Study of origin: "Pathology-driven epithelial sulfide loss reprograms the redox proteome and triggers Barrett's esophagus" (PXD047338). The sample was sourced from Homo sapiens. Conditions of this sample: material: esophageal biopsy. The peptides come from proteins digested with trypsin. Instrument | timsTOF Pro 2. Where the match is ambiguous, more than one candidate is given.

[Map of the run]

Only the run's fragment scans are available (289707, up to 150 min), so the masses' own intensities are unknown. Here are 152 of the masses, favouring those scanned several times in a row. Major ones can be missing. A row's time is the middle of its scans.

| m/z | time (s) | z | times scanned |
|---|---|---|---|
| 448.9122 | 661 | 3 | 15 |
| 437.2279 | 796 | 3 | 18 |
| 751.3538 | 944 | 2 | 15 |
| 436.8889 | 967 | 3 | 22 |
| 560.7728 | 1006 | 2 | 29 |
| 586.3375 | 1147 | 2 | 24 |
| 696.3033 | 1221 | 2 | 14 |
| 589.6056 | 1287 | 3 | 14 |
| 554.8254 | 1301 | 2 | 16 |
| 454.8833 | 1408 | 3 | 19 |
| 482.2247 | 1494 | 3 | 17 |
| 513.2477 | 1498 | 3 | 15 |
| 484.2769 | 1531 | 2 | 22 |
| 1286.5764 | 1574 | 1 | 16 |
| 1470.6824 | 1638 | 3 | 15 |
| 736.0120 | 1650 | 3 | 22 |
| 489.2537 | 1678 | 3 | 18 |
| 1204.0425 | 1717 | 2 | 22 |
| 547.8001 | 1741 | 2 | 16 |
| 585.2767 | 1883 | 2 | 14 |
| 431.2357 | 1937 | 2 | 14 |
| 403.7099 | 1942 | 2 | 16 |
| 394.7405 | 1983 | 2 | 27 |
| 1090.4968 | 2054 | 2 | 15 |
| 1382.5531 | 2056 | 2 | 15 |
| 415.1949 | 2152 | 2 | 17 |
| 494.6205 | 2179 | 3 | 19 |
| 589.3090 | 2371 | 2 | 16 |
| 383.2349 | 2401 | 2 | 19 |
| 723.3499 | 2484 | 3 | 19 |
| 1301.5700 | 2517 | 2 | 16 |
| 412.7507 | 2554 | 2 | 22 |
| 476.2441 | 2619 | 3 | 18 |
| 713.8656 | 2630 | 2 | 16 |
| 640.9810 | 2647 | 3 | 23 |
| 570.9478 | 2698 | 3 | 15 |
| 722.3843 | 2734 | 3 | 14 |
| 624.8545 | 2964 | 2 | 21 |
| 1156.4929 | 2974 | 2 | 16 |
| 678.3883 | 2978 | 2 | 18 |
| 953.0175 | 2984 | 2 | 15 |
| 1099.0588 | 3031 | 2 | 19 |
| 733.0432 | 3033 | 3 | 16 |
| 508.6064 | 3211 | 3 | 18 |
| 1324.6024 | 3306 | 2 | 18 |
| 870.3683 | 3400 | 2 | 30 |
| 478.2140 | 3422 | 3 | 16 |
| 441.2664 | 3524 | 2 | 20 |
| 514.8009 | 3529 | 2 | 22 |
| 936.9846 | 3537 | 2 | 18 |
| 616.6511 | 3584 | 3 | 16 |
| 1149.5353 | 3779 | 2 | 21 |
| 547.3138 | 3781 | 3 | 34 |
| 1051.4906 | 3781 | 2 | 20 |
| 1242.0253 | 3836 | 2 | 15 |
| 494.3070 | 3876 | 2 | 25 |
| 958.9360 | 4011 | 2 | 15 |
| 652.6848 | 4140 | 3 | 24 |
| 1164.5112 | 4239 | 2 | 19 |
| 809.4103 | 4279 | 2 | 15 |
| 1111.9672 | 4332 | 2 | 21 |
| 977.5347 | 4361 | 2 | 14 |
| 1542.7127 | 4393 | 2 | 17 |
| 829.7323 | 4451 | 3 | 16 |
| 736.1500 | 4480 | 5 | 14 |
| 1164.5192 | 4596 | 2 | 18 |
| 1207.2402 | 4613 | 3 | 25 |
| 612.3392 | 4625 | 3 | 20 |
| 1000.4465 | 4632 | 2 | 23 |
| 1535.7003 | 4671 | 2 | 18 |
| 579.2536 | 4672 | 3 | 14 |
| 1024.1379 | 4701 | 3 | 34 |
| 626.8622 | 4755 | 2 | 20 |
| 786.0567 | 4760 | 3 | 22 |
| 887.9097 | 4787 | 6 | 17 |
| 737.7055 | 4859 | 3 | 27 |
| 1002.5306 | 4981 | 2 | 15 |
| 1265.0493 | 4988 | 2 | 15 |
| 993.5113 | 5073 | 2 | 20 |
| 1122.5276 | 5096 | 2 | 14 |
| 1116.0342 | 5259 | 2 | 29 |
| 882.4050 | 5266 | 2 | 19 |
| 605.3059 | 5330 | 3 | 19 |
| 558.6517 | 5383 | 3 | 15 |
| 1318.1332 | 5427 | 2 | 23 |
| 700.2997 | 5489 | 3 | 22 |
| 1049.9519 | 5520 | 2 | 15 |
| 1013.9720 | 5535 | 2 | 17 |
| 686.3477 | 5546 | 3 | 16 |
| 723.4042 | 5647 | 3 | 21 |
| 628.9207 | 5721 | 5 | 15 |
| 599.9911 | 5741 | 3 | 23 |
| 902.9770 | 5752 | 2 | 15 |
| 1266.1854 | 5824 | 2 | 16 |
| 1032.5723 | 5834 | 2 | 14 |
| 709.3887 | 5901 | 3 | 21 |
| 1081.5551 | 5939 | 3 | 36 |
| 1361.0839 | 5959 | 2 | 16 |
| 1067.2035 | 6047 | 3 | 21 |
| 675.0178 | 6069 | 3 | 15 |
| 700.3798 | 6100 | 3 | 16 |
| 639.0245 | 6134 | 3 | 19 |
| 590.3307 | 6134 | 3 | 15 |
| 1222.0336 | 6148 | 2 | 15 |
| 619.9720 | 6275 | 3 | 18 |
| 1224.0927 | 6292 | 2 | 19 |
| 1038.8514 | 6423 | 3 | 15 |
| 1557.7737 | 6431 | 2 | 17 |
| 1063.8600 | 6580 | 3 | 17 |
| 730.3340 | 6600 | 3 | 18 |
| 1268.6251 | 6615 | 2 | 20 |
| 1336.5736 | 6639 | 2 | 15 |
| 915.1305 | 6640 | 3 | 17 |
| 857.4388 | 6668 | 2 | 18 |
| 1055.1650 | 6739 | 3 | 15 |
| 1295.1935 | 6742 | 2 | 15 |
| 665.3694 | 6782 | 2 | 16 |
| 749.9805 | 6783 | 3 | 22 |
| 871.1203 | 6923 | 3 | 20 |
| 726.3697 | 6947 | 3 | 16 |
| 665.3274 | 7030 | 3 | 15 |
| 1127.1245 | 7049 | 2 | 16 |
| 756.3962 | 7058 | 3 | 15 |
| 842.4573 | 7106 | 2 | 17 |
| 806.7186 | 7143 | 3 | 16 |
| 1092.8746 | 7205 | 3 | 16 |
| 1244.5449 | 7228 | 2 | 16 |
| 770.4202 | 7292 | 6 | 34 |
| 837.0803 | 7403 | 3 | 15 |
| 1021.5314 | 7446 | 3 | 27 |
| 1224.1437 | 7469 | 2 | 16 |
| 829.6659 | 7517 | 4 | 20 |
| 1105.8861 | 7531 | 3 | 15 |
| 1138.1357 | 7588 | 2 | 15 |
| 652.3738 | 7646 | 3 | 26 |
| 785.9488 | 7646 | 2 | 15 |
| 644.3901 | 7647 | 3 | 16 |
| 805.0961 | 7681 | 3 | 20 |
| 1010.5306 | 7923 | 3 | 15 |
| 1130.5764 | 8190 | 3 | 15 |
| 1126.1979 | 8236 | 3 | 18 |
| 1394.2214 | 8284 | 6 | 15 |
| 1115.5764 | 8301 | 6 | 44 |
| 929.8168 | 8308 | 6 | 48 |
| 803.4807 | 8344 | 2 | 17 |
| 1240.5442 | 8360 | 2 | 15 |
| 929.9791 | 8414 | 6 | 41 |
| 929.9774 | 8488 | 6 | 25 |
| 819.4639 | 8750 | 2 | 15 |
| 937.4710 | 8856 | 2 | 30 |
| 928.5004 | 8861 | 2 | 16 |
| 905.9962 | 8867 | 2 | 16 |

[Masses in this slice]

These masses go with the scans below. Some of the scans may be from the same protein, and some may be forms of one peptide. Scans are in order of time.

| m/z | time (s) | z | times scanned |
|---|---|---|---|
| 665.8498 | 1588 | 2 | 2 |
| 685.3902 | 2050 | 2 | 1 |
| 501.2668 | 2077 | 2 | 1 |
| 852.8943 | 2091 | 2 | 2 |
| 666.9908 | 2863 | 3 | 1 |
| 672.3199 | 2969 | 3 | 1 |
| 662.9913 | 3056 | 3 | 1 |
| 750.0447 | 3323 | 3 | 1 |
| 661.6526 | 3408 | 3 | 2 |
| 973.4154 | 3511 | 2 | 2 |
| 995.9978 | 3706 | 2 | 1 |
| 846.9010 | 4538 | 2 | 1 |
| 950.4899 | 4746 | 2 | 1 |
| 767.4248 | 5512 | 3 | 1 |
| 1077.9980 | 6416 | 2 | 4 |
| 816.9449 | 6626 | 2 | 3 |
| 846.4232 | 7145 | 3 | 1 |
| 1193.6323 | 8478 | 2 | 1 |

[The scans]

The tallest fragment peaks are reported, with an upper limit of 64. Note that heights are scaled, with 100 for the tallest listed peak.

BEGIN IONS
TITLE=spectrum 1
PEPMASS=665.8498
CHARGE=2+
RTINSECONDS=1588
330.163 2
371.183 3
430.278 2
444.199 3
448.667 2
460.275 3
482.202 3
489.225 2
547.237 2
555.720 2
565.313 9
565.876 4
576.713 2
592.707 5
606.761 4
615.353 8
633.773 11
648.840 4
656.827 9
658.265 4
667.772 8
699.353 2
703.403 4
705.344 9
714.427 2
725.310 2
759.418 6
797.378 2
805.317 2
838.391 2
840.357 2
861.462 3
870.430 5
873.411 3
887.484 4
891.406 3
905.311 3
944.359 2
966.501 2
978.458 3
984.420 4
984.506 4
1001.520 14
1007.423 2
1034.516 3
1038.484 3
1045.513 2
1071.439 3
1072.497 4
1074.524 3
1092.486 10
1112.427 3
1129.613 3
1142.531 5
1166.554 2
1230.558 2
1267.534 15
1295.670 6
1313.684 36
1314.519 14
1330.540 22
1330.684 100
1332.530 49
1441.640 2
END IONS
Labelled peaks:
- y(4), 460.28
- y(10)^2, 565.31
- y(7), 759.42
- y(8), 887.48
- y(9)-17, 984.51
- y(9), 1001.52
- y(10), 1129.61
- prec, 1330.68
Leading candidate: NSKNQGIEEALK (very likely, 90%)
From: Vinculin (VCL, P18206)
Probably co-isolated: QASQGM(ox)VGQLAAR [z=2] - y(4) 430.28, y(6) 615.35, y(7) 714.43, y(8) 861.46

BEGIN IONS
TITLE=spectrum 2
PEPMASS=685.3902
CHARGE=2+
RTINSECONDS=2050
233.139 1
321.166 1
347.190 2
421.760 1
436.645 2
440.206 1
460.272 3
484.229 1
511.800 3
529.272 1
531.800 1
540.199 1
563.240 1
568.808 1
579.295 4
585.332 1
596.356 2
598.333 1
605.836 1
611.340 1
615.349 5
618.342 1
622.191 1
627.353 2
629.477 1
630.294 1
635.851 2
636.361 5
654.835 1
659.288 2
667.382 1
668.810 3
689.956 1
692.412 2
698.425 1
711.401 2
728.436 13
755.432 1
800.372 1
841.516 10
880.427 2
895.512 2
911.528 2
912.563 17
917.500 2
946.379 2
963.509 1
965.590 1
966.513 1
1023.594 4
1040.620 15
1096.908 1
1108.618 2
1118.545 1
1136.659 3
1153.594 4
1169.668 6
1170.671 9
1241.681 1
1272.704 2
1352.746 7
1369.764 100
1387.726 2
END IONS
Labelled peaks:
- b(4)-18, 440.21
- y(9)-18^2, 511.80
- b(5), 529.27
- y(10)^2, 585.33
- y(5)-17, 598.33
- y(5), 615.35
- y(11)-17^2, 627.35
- y(11)^2, 635.85
- y(6)-17, 711.40
- y(6), 728.44
- b(7), 755.43
- y(7), 841.52
- b(8), 911.53
- y(8), 912.56
- y(9)-17, 1023.59
- y(9), 1040.62
- b(10), 1136.66
- y(10), 1169.67
- y(10) 13C, 1170.67
Leading candidate: VTEQALLRPQSK (near certain, 99%)
From: Pleckstrin homology domain-containing family A member 1 (PLEKHA1, Q9HB21)

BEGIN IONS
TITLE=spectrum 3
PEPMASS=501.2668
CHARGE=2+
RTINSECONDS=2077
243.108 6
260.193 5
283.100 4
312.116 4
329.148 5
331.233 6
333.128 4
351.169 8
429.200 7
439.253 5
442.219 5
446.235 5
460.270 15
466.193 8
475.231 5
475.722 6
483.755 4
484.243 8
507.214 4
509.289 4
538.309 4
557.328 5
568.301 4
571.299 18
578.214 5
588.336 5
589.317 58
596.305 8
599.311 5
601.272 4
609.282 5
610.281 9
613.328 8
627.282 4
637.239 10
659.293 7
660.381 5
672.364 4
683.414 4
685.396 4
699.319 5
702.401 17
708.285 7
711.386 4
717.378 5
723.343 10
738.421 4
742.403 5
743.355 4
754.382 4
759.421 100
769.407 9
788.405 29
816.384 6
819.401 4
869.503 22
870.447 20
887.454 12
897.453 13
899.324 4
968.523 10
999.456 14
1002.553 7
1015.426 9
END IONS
Labelled peaks:
- b(2), 243.11
- y(2), 260.19
- b(3)-17, 283.10
- y(3), 331.23
- y(4), 460.27
- y(5), 589.32
- y(6), 702.40
- y(7), 759.42
- y(8)-17, 870.45
Leading candidate: NQGIEEALK (near certain, 99%)
From: Vinculin (VCL, P18206)

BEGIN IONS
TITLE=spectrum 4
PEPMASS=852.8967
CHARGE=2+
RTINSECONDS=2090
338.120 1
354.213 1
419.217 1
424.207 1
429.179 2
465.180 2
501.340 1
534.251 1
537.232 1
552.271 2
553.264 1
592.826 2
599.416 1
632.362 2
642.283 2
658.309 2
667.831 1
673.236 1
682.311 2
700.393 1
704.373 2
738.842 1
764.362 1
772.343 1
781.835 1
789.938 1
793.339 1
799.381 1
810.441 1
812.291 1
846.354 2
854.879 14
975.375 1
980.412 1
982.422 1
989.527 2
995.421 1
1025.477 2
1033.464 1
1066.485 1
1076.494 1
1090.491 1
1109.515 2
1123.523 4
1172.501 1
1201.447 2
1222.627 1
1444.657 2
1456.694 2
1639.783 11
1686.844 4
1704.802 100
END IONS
Labelled peaks:
- y(3), 424.21
- b(4)-18, 465.18
- y(4), 552.27
- y(9)-18^2, 553.26
- y(8), 995.42
- y(9), 1123.52
- y(10), 1222.63
- b(12), 1444.66
- y(12), 1456.69
Leading candidate: M(ox)TSFVKDAQEQYNK (very likely, 90%)
From: Protein diaphanous homolog 1 (DIAPH1, O60610)

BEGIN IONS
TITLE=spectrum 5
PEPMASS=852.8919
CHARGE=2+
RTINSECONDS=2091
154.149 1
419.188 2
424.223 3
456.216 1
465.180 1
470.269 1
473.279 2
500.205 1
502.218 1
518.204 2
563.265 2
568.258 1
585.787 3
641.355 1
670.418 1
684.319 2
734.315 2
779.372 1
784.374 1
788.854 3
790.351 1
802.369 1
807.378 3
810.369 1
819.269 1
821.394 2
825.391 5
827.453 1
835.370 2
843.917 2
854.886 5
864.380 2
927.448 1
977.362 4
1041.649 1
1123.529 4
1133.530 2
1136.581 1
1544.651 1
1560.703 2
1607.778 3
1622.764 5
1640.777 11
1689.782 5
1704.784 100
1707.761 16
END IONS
Labelled peaks:
- y(3), 424.22
- b(4)-18, 465.18
- b(10)-18^2, 568.26
- y(13)^2, 779.37
- b(7)-18, 807.38
- b(7), 825.39
- y(9), 1123.53
- prec, 1704.78
Leading candidate: M(ox)TSFVKDAQEQYNK (very likely, 90%)
From: Protein diaphanous homolog 1 (DIAPH1, O60610)

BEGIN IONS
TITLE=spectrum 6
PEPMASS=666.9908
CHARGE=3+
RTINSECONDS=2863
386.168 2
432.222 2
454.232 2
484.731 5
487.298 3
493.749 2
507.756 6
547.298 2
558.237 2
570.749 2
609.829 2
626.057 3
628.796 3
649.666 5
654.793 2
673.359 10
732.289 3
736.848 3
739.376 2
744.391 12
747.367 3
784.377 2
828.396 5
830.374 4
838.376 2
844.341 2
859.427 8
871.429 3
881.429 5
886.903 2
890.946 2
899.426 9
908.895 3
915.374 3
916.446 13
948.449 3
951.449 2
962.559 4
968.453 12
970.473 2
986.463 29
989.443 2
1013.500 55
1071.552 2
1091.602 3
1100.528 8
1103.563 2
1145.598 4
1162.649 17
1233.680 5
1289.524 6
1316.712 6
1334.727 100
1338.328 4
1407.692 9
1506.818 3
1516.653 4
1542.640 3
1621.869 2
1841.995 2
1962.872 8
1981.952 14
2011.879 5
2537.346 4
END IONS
Labelled peaks:
- int AGEQ, 386.17
- b(9)-18^2, 484.73
- y(4), 487.30
- b(13)-18^2, 654.79
- y(6), 673.36
- y(7), 744.39
- b(7), 828.40
- y(8), 859.43
- b(8)-18, 881.43
- b(8), 899.43
- y(9), 916.45
- b(9)-18, 968.45
- b(9), 986.46
- y(10), 1013.50
- y(11), 1100.53
Leading candidate: GW(ox)LRDPSASPGDAGEQAIR (long shot, 25%) or GWLRDP(ox)SASPGDAGEQAIR (long shot, 10%)
Too few site-determining ions to place the modification firmly.
From: Vinculin (VCL, P18206), if the peptide is right

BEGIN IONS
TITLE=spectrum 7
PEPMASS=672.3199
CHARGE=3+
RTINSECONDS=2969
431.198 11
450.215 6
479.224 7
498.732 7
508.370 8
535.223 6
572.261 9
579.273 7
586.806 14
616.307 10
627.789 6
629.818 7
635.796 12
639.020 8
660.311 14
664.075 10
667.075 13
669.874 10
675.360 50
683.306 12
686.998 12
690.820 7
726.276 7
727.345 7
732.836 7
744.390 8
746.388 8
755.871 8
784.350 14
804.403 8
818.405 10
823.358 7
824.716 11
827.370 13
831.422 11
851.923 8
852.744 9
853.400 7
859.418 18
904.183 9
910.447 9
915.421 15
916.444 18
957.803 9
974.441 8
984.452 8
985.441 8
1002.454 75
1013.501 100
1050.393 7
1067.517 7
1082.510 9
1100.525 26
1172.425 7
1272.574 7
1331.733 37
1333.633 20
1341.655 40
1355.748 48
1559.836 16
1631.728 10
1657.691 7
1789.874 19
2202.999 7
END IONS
Labelled peaks:
- y(9)-17^2, 450.22
- y(10)-17^2, 498.73
- b(5), 660.31
- y(7), 744.39
- b(7)-17, 827.37
- y(8), 859.42
- b(8), 915.42
- y(9), 916.44
- b(9)-18, 984.45
- b(9)-17, 985.44
- b(9), 1002.45
- y(10), 1013.50
- y(11)-18, 1082.51
- y(11), 1100.53
Leading candidate: GW(diox)LRDPSASPGDAGEQAIR (long shot, 35%)
From: Vinculin (VCL, P18206), if the peptide is right

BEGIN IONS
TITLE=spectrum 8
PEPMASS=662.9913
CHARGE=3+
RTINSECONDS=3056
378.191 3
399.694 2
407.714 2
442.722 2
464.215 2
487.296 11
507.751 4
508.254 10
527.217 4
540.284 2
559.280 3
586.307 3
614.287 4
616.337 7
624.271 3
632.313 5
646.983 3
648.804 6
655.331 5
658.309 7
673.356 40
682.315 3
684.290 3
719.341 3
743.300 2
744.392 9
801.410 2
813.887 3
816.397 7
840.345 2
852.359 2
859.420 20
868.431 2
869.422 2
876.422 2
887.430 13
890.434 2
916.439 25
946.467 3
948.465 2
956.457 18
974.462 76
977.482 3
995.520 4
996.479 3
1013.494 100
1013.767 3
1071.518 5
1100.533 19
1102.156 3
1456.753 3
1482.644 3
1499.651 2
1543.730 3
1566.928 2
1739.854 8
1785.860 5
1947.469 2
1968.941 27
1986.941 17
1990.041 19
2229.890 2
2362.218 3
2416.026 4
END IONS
Labelled peaks:
- b(7)-18^2, 399.69
- y(4), 487.30
- y(5), 616.34
- b(5), 632.31
- b(13)-18^2, 648.80
- y(6), 673.36
- y(7), 744.39
- y(16)^2, 813.89
- b(7), 816.40
- y(8), 859.42
- b(8)-18, 869.42
- b(8), 887.43
- y(9), 916.44
- a(9), 946.47
- b(9)-18, 956.46
- b(9), 974.46
- y(10)-17, 996.48
- y(10), 1013.49
- b(10), 1071.52
- y(11), 1100.53
- b(15)-18, 1482.64
- y(17), 1739.85
- prec, 1986.94
Leading candidate: GW(kyn)LRDPSASPGDAGEQAIR (very likely, 85%)
From: Vinculin (VCL, P18206)

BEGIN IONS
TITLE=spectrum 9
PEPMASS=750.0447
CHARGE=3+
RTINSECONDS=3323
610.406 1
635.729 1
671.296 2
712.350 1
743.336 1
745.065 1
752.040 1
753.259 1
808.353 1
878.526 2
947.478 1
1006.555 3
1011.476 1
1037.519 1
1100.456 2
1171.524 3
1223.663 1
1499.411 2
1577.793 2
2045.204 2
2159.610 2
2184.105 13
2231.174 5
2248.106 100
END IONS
Labelled peaks:
- b(5), 610.41
- y(5), 671.30
- b(13)-17^2, 712.35
- y(6), 808.35
- b(8), 878.53
- b(9), 1006.56
- y(17)^2, 1011.48
- y(8), 1100.46
- y(9), 1171.52
- b(14), 1577.79
- prec, 2248.11
Leading candidate: ILLRNPGNQAAYEHFETM(ox)K (very likely, 90%)
From: Vinculin (VCL, P18206)

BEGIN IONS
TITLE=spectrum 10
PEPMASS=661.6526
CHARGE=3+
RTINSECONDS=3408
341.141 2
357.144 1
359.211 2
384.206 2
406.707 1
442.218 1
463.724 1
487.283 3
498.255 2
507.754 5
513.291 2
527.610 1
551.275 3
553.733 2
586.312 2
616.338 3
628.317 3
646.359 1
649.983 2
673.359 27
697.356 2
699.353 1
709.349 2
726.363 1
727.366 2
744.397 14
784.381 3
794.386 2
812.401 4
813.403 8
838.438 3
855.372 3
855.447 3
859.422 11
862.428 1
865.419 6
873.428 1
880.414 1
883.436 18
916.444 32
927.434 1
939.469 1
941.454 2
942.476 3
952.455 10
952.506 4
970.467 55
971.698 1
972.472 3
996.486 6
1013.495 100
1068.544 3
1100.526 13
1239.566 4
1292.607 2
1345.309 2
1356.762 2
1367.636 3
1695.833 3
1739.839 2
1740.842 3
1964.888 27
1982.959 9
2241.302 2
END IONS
Compared with scan 8, this peptide measures about 4.02 Da lighter. Shared peaks include that scan's y(5), y(6), y(7), y(8), y(9), y(10) and y(11). Moved by the same mass: scan 8's b(9) to 970.47.
Labelled peaks:
- int PGDA, 341.14
- b(7)^2, 406.71
- b(8)^2, 442.22
- b(4), 513.29
- y(5), 616.34
- b(5), 628.32
- y(6), 673.36
- y(7)-17, 727.37
- y(7), 744.40
- b(7)-18, 794.39
- b(7), 812.40
- a(8), 855.45
- y(8), 859.42
- b(8)-18, 865.42
- b(8), 883.44
- y(9), 916.44
- a(9), 942.48
- b(9)-18, 952.46
- b(9), 970.47
- y(10), 1013.50
- y(11), 1100.53
- b(12), 1239.57
- b(14), 1367.64
- prec, 1982.96
Leading candidate: GWLRDPSASPGDAGEQAIR (near certain, 99%)
From: Vinculin (VCL, P18206)

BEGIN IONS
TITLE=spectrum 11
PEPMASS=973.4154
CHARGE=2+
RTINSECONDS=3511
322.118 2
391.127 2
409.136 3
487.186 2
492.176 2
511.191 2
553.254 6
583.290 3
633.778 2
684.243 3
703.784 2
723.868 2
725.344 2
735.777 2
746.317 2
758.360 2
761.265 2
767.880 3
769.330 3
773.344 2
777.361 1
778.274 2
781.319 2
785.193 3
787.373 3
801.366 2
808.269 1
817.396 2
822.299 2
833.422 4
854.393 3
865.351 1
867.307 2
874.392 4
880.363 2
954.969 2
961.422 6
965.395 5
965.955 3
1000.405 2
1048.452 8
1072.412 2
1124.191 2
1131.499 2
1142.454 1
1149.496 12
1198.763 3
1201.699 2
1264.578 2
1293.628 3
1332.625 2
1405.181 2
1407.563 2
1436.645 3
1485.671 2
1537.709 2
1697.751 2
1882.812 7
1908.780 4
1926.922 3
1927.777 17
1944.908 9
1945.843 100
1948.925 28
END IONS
Labelled peaks:
- b(4)-18, 391.13
- b(4), 409.14
- b(5)-18, 492.18
- y(5), 553.25
- b(7), 684.24
- y(7), 787.37
- y(8), 874.39
- b(9)-18, 880.36
- y(9), 961.42
- y(10), 1048.45
- y(11)-18, 1131.50
- y(11), 1149.50
- y(14), 1436.65
- y(15), 1537.71
Leading candidate: M(ox)SSSTSSLTSSSSFSDGFK (near certain, 99%)
From: Protein TANC1 (TANC1, Q9C0D5)

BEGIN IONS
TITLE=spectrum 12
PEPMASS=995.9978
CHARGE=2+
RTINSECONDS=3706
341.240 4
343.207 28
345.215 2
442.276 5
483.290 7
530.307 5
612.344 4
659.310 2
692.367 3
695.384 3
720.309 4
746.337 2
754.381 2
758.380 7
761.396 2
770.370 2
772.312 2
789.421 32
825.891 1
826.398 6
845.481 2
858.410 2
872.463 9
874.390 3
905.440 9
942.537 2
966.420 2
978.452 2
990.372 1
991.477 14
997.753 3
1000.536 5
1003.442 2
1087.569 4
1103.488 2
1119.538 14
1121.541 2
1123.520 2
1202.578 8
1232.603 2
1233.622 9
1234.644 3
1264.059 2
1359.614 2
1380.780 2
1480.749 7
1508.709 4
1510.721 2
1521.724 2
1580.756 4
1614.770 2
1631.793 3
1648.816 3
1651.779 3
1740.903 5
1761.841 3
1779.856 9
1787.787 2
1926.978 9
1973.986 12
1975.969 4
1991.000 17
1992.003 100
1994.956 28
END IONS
Labelled peaks:
- y(3), 343.21
- y(4), 442.28
- b(5), 483.29
- b(6), 612.34
- y(6), 692.37
- y(13)-17^2, 746.34
- y(7), 789.42
- y(15)^2, 825.89
- b(8), 872.46
- y(9), 991.48
- y(10), 1119.54
- b(11), 1202.58
- y(11), 1232.60
- y(13), 1508.71
- b(15)-17, 1631.79
- b(15), 1648.82
- y(16)-17, 1761.84
Leading candidate: LVQAAQ(deam)M(ox)LQSDPYSVPAR (likely, 80%)
From: Vinculin (VCL, P18206), if the peptide is right

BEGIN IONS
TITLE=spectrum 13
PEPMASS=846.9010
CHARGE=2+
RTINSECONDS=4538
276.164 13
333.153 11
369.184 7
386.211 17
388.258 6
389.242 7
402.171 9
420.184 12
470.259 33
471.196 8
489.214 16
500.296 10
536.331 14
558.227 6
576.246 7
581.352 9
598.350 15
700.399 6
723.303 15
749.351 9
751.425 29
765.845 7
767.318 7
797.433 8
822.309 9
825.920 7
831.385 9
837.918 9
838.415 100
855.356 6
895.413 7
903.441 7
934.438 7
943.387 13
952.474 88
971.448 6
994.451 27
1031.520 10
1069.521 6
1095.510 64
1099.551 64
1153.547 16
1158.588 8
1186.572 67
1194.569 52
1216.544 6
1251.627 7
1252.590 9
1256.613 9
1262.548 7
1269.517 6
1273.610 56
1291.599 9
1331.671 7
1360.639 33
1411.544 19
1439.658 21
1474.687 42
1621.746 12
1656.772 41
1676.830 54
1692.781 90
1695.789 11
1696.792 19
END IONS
Labelled peaks:
- y(2), 276.16
- b(3), 333.15
- b(4)-18, 402.17
- b(4), 420.18
- b(7)-18, 723.30
- b(8), 855.36
- y(8), 952.47
- y(9), 1099.55
- y(10), 1186.57
- y(11), 1273.61
- y(12), 1360.64
- y(13), 1474.69
- y(14), 1621.75
- prec, 1692.78
Leading candidate: AFNSSSFNSNTFLTR (near certain, 99%)
From: Ran GTPase-activating protein 1 (RANGAP1, P46060)
Probably co-isolated: GINTLVTYDM(ox)VPEPK [z=2] - y(4) 470.26, b(6) 598.35, y(7) 831.39, y(8) 994.45, y(10) 1194.57

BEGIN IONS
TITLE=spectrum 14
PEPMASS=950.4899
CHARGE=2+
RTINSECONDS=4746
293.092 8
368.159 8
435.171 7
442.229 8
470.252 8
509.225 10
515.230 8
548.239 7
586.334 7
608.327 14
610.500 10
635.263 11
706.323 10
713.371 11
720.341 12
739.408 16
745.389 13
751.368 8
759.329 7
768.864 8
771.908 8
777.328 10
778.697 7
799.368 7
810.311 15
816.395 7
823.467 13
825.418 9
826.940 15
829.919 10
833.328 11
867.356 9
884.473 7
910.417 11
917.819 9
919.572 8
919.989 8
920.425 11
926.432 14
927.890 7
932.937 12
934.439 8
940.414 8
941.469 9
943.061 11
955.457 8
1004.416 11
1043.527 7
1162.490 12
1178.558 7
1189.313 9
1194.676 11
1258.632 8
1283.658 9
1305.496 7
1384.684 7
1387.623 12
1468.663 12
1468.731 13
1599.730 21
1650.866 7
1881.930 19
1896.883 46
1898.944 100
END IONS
Labelled peaks:
- b(5), 548.24
- b(6), 635.26
- y(7), 739.41
- b(8)-18, 759.33
- y(12), 1194.68
- b(13), 1258.63
Leading candidate: EM(ox)ASLSAAAITVPPSVPSR (very likely, 90%)
From: Protein diaphanous homolog 1 (DIAPH1, O60610)

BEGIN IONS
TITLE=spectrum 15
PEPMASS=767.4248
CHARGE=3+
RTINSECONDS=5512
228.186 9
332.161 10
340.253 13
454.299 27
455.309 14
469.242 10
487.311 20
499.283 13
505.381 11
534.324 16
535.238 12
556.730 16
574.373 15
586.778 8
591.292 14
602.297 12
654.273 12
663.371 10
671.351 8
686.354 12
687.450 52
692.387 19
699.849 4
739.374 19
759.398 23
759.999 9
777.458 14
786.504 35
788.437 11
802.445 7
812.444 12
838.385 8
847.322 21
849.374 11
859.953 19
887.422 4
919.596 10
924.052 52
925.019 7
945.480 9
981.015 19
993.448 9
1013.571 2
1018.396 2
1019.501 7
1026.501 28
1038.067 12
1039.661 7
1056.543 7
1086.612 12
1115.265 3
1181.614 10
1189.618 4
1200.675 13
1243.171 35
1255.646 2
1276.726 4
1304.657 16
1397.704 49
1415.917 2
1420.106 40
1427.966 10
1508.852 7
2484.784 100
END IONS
Labelled peaks:
- b(3), 340.25
- b(4), 454.30
- y(4)-18, 455.31
- b(5)-17, 534.32
- y(5), 574.37
- y(6), 687.45
- b(13)-17^2, 699.85
- y(7), 786.50
- y(15)-18^2, 802.45
- y(18)^2, 981.02
- b(11), 1181.61
- b(13)-18, 1397.70
Leading candidate: ILLNPQDKDGSFSVVITGLRK (very likely, 90%)
From: Polymeric immunoglobulin receptor (PIGR, P01833)

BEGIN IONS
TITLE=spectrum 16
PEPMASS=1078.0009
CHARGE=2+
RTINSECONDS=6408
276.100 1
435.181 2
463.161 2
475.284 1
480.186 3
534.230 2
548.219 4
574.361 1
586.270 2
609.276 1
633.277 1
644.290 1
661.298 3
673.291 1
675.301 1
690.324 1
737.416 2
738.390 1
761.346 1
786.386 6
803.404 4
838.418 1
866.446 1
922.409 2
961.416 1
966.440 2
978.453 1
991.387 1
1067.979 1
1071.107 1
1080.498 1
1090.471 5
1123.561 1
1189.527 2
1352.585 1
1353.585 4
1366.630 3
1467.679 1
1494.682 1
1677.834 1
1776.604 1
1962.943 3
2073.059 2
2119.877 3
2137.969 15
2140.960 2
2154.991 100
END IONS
Labelled peaks:
- b(2), 276.10
- b(4)-17, 463.16
- b(4), 480.19
- y(10)-18^2, 586.27
- y(5), 633.28
- b(6)-17, 673.29
- b(6), 690.32
- y(6), 761.35
- b(7)-17, 786.39
- b(7), 803.40
- y(14)^2, 838.42
- y(8), 961.42
- y(9), 1090.47
- y(10), 1189.53
- y(11), 1352.59
- y(17)-64, 1962.94
- prec, 2154.99
Leading candidate: QM(ox)GFPLIYVEAEQVEDDR (near certain, 99%)
From: Puromycin-sensitive aminopeptidase (NPEPPS, P55786)

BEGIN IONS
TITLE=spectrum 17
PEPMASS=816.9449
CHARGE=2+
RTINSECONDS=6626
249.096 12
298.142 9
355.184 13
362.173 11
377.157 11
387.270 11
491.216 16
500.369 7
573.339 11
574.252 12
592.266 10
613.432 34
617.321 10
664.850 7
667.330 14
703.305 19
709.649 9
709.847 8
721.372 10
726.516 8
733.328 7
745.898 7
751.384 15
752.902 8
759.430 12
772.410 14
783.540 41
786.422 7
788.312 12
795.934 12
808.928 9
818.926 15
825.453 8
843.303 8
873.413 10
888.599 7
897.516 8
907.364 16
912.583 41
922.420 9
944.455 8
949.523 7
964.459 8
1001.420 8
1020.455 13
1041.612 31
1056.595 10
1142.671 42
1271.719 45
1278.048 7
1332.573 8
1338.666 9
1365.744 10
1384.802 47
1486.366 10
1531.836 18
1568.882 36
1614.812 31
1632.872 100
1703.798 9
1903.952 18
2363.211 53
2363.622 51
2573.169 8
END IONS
Labelled peaks:
- b(3), 362.17
- y(3), 387.27
- b(4), 491.22
- b(5)-18, 574.25
- b(5), 592.27
- y(5), 613.43
- b(6)-18, 703.31
- y(6), 726.52
- y(7), 783.54
- b(8), 907.36
- y(8), 912.58
- b(9), 1020.46
- y(9), 1041.61
- y(10), 1142.67
- y(11), 1271.72
- y(12), 1384.80
- y(13), 1531.84
- prec, 1632.87
Leading candidate: TM(ox)LETEEGILLLVR (near certain, 99%)
From: Protein diaphanous homolog 1 (DIAPH1, O60610)

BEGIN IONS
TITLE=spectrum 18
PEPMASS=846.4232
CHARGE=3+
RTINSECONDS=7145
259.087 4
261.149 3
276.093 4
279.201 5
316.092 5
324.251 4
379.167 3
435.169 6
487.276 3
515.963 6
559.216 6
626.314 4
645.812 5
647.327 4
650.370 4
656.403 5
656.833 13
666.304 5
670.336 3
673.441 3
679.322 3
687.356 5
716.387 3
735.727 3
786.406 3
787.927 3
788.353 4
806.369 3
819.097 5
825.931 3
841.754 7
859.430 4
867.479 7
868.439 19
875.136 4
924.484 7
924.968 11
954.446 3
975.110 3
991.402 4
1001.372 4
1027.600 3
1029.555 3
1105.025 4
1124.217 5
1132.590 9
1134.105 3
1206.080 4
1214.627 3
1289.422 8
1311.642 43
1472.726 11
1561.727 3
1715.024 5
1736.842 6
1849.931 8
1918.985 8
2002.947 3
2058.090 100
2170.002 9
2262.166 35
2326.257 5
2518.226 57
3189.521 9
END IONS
Labelled peaks:
- y(4)^2, 279.20
- b(3)-17, 316.09
- y(18)^3, 735.73
- y(13)^2, 786.41
- y(14)-17^2, 859.43
- y(15)^2, 924.48
- y(17)^2, 1029.56
- y(12), 1472.73
- y(17), 2058.09
- y(19), 2262.17
Leading candidate: QM(ox)GFPLIYVEAEQVEDDRLLR (very likely, 90%)
From: Puromycin-sensitive aminopeptidase (NPEPPS, P55786)

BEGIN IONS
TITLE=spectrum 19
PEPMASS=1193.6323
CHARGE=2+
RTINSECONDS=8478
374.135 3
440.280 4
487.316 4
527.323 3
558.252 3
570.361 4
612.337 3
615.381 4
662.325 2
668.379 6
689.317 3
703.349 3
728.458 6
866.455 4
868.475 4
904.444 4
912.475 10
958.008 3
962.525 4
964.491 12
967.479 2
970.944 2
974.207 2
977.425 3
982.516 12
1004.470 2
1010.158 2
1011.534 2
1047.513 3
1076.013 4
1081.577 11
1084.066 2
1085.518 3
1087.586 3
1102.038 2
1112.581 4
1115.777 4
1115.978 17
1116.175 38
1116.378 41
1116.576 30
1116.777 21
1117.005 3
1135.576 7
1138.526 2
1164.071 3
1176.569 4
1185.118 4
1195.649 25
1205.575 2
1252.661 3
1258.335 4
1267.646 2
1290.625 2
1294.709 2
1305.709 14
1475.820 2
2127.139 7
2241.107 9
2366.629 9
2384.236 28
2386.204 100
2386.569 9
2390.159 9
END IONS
Labelled peaks:
- b(4), 440.28
- y(4), 487.32
- y(5), 615.38
- y(6), 728.46
- y(8), 962.53
- b(9)-18, 964.49
- b(9), 982.52
- b(10), 1081.58
- prec-17^2, 1185.12
- y(11), 1305.71
- y(13), 1475.82
- b(19), 2127.14
Leading candidate: NVILEVNEAVLTESM(ox)IQNLIK (very likely, 90%)
From: Protein diaphanous homolog 1 (DIAPH1, O60610)

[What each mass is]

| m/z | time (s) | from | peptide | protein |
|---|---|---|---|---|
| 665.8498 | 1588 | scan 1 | NSKNQGIEEALK | VCL |
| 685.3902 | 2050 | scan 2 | VTEQALLRPQSK | PLEKHA1 |
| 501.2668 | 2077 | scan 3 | NQGIEEALK | VCL |
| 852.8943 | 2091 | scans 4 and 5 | M(ox)TSFVKDAQEQYNK | DIAPH1 |
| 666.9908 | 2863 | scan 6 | GW(ox)LRDPSASPGDAGEQAIR (only a guess) | VCL, if the peptide is right |
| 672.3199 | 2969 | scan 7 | GW(diox)LRDPSASPGDAGEQAIR (only a guess) | VCL, if the peptide is right |
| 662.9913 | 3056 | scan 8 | GW(kyn)LRDPSASPGDAGEQAIR | VCL |
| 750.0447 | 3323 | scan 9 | ILLRNPGNQAAYEHFETM(ox)K | VCL |
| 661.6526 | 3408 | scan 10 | GWLRDPSASPGDAGEQAIR | VCL |
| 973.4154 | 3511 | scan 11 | M(ox)SSSTSSLTSSSSFSDGFK | TANC1 |
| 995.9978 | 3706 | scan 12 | LVQAAQ(deam)M(ox)LQSDPYSVPAR (uncertain) | VCL, if the peptide is right |
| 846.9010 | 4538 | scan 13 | AFNSSSFNSNTFLTR | RANGAP1 |
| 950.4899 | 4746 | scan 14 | EM(ox)ASLSAAAITVPPSVPSR | DIAPH1 |
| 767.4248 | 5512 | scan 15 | ILLNPQDKDGSFSVVITGLRK | PIGR |
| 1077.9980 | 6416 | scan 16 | QM(ox)GFPLIYVEAEQVEDDR | NPEPPS |
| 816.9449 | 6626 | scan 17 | TM(ox)LETEEGILLLVR | DIAPH1 |
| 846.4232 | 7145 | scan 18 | QM(ox)GFPLIYVEAEQVEDDRLLR | NPEPPS |
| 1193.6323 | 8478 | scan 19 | NVILEVNEAVLTESM(ox)IQNLIK | DIAPH1 |

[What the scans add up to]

- Scans 1, 3, 8, 9 and 10: 4 peptides of Vinculin (VCL, P18206). These scans cover residues 217-228, 282-300 and 681-699 of its 1134 residues. Scans 6, 7 and 12 may belong here too.
- Scans 4, 5, 14, 17 and 19: 4 peptides of Protein diaphanous homolog 1 (DIAPH1, O60610). These scans cover residues 233-246, 561-579, 876-896 and 1090-1103 of its 1272 residues.
- Scans 16 and 18: 2 peptides of Puromycin-sensitive aminopeptidase (NPEPPS, P55786). These scans cover residues 500-520 of its 919 residues.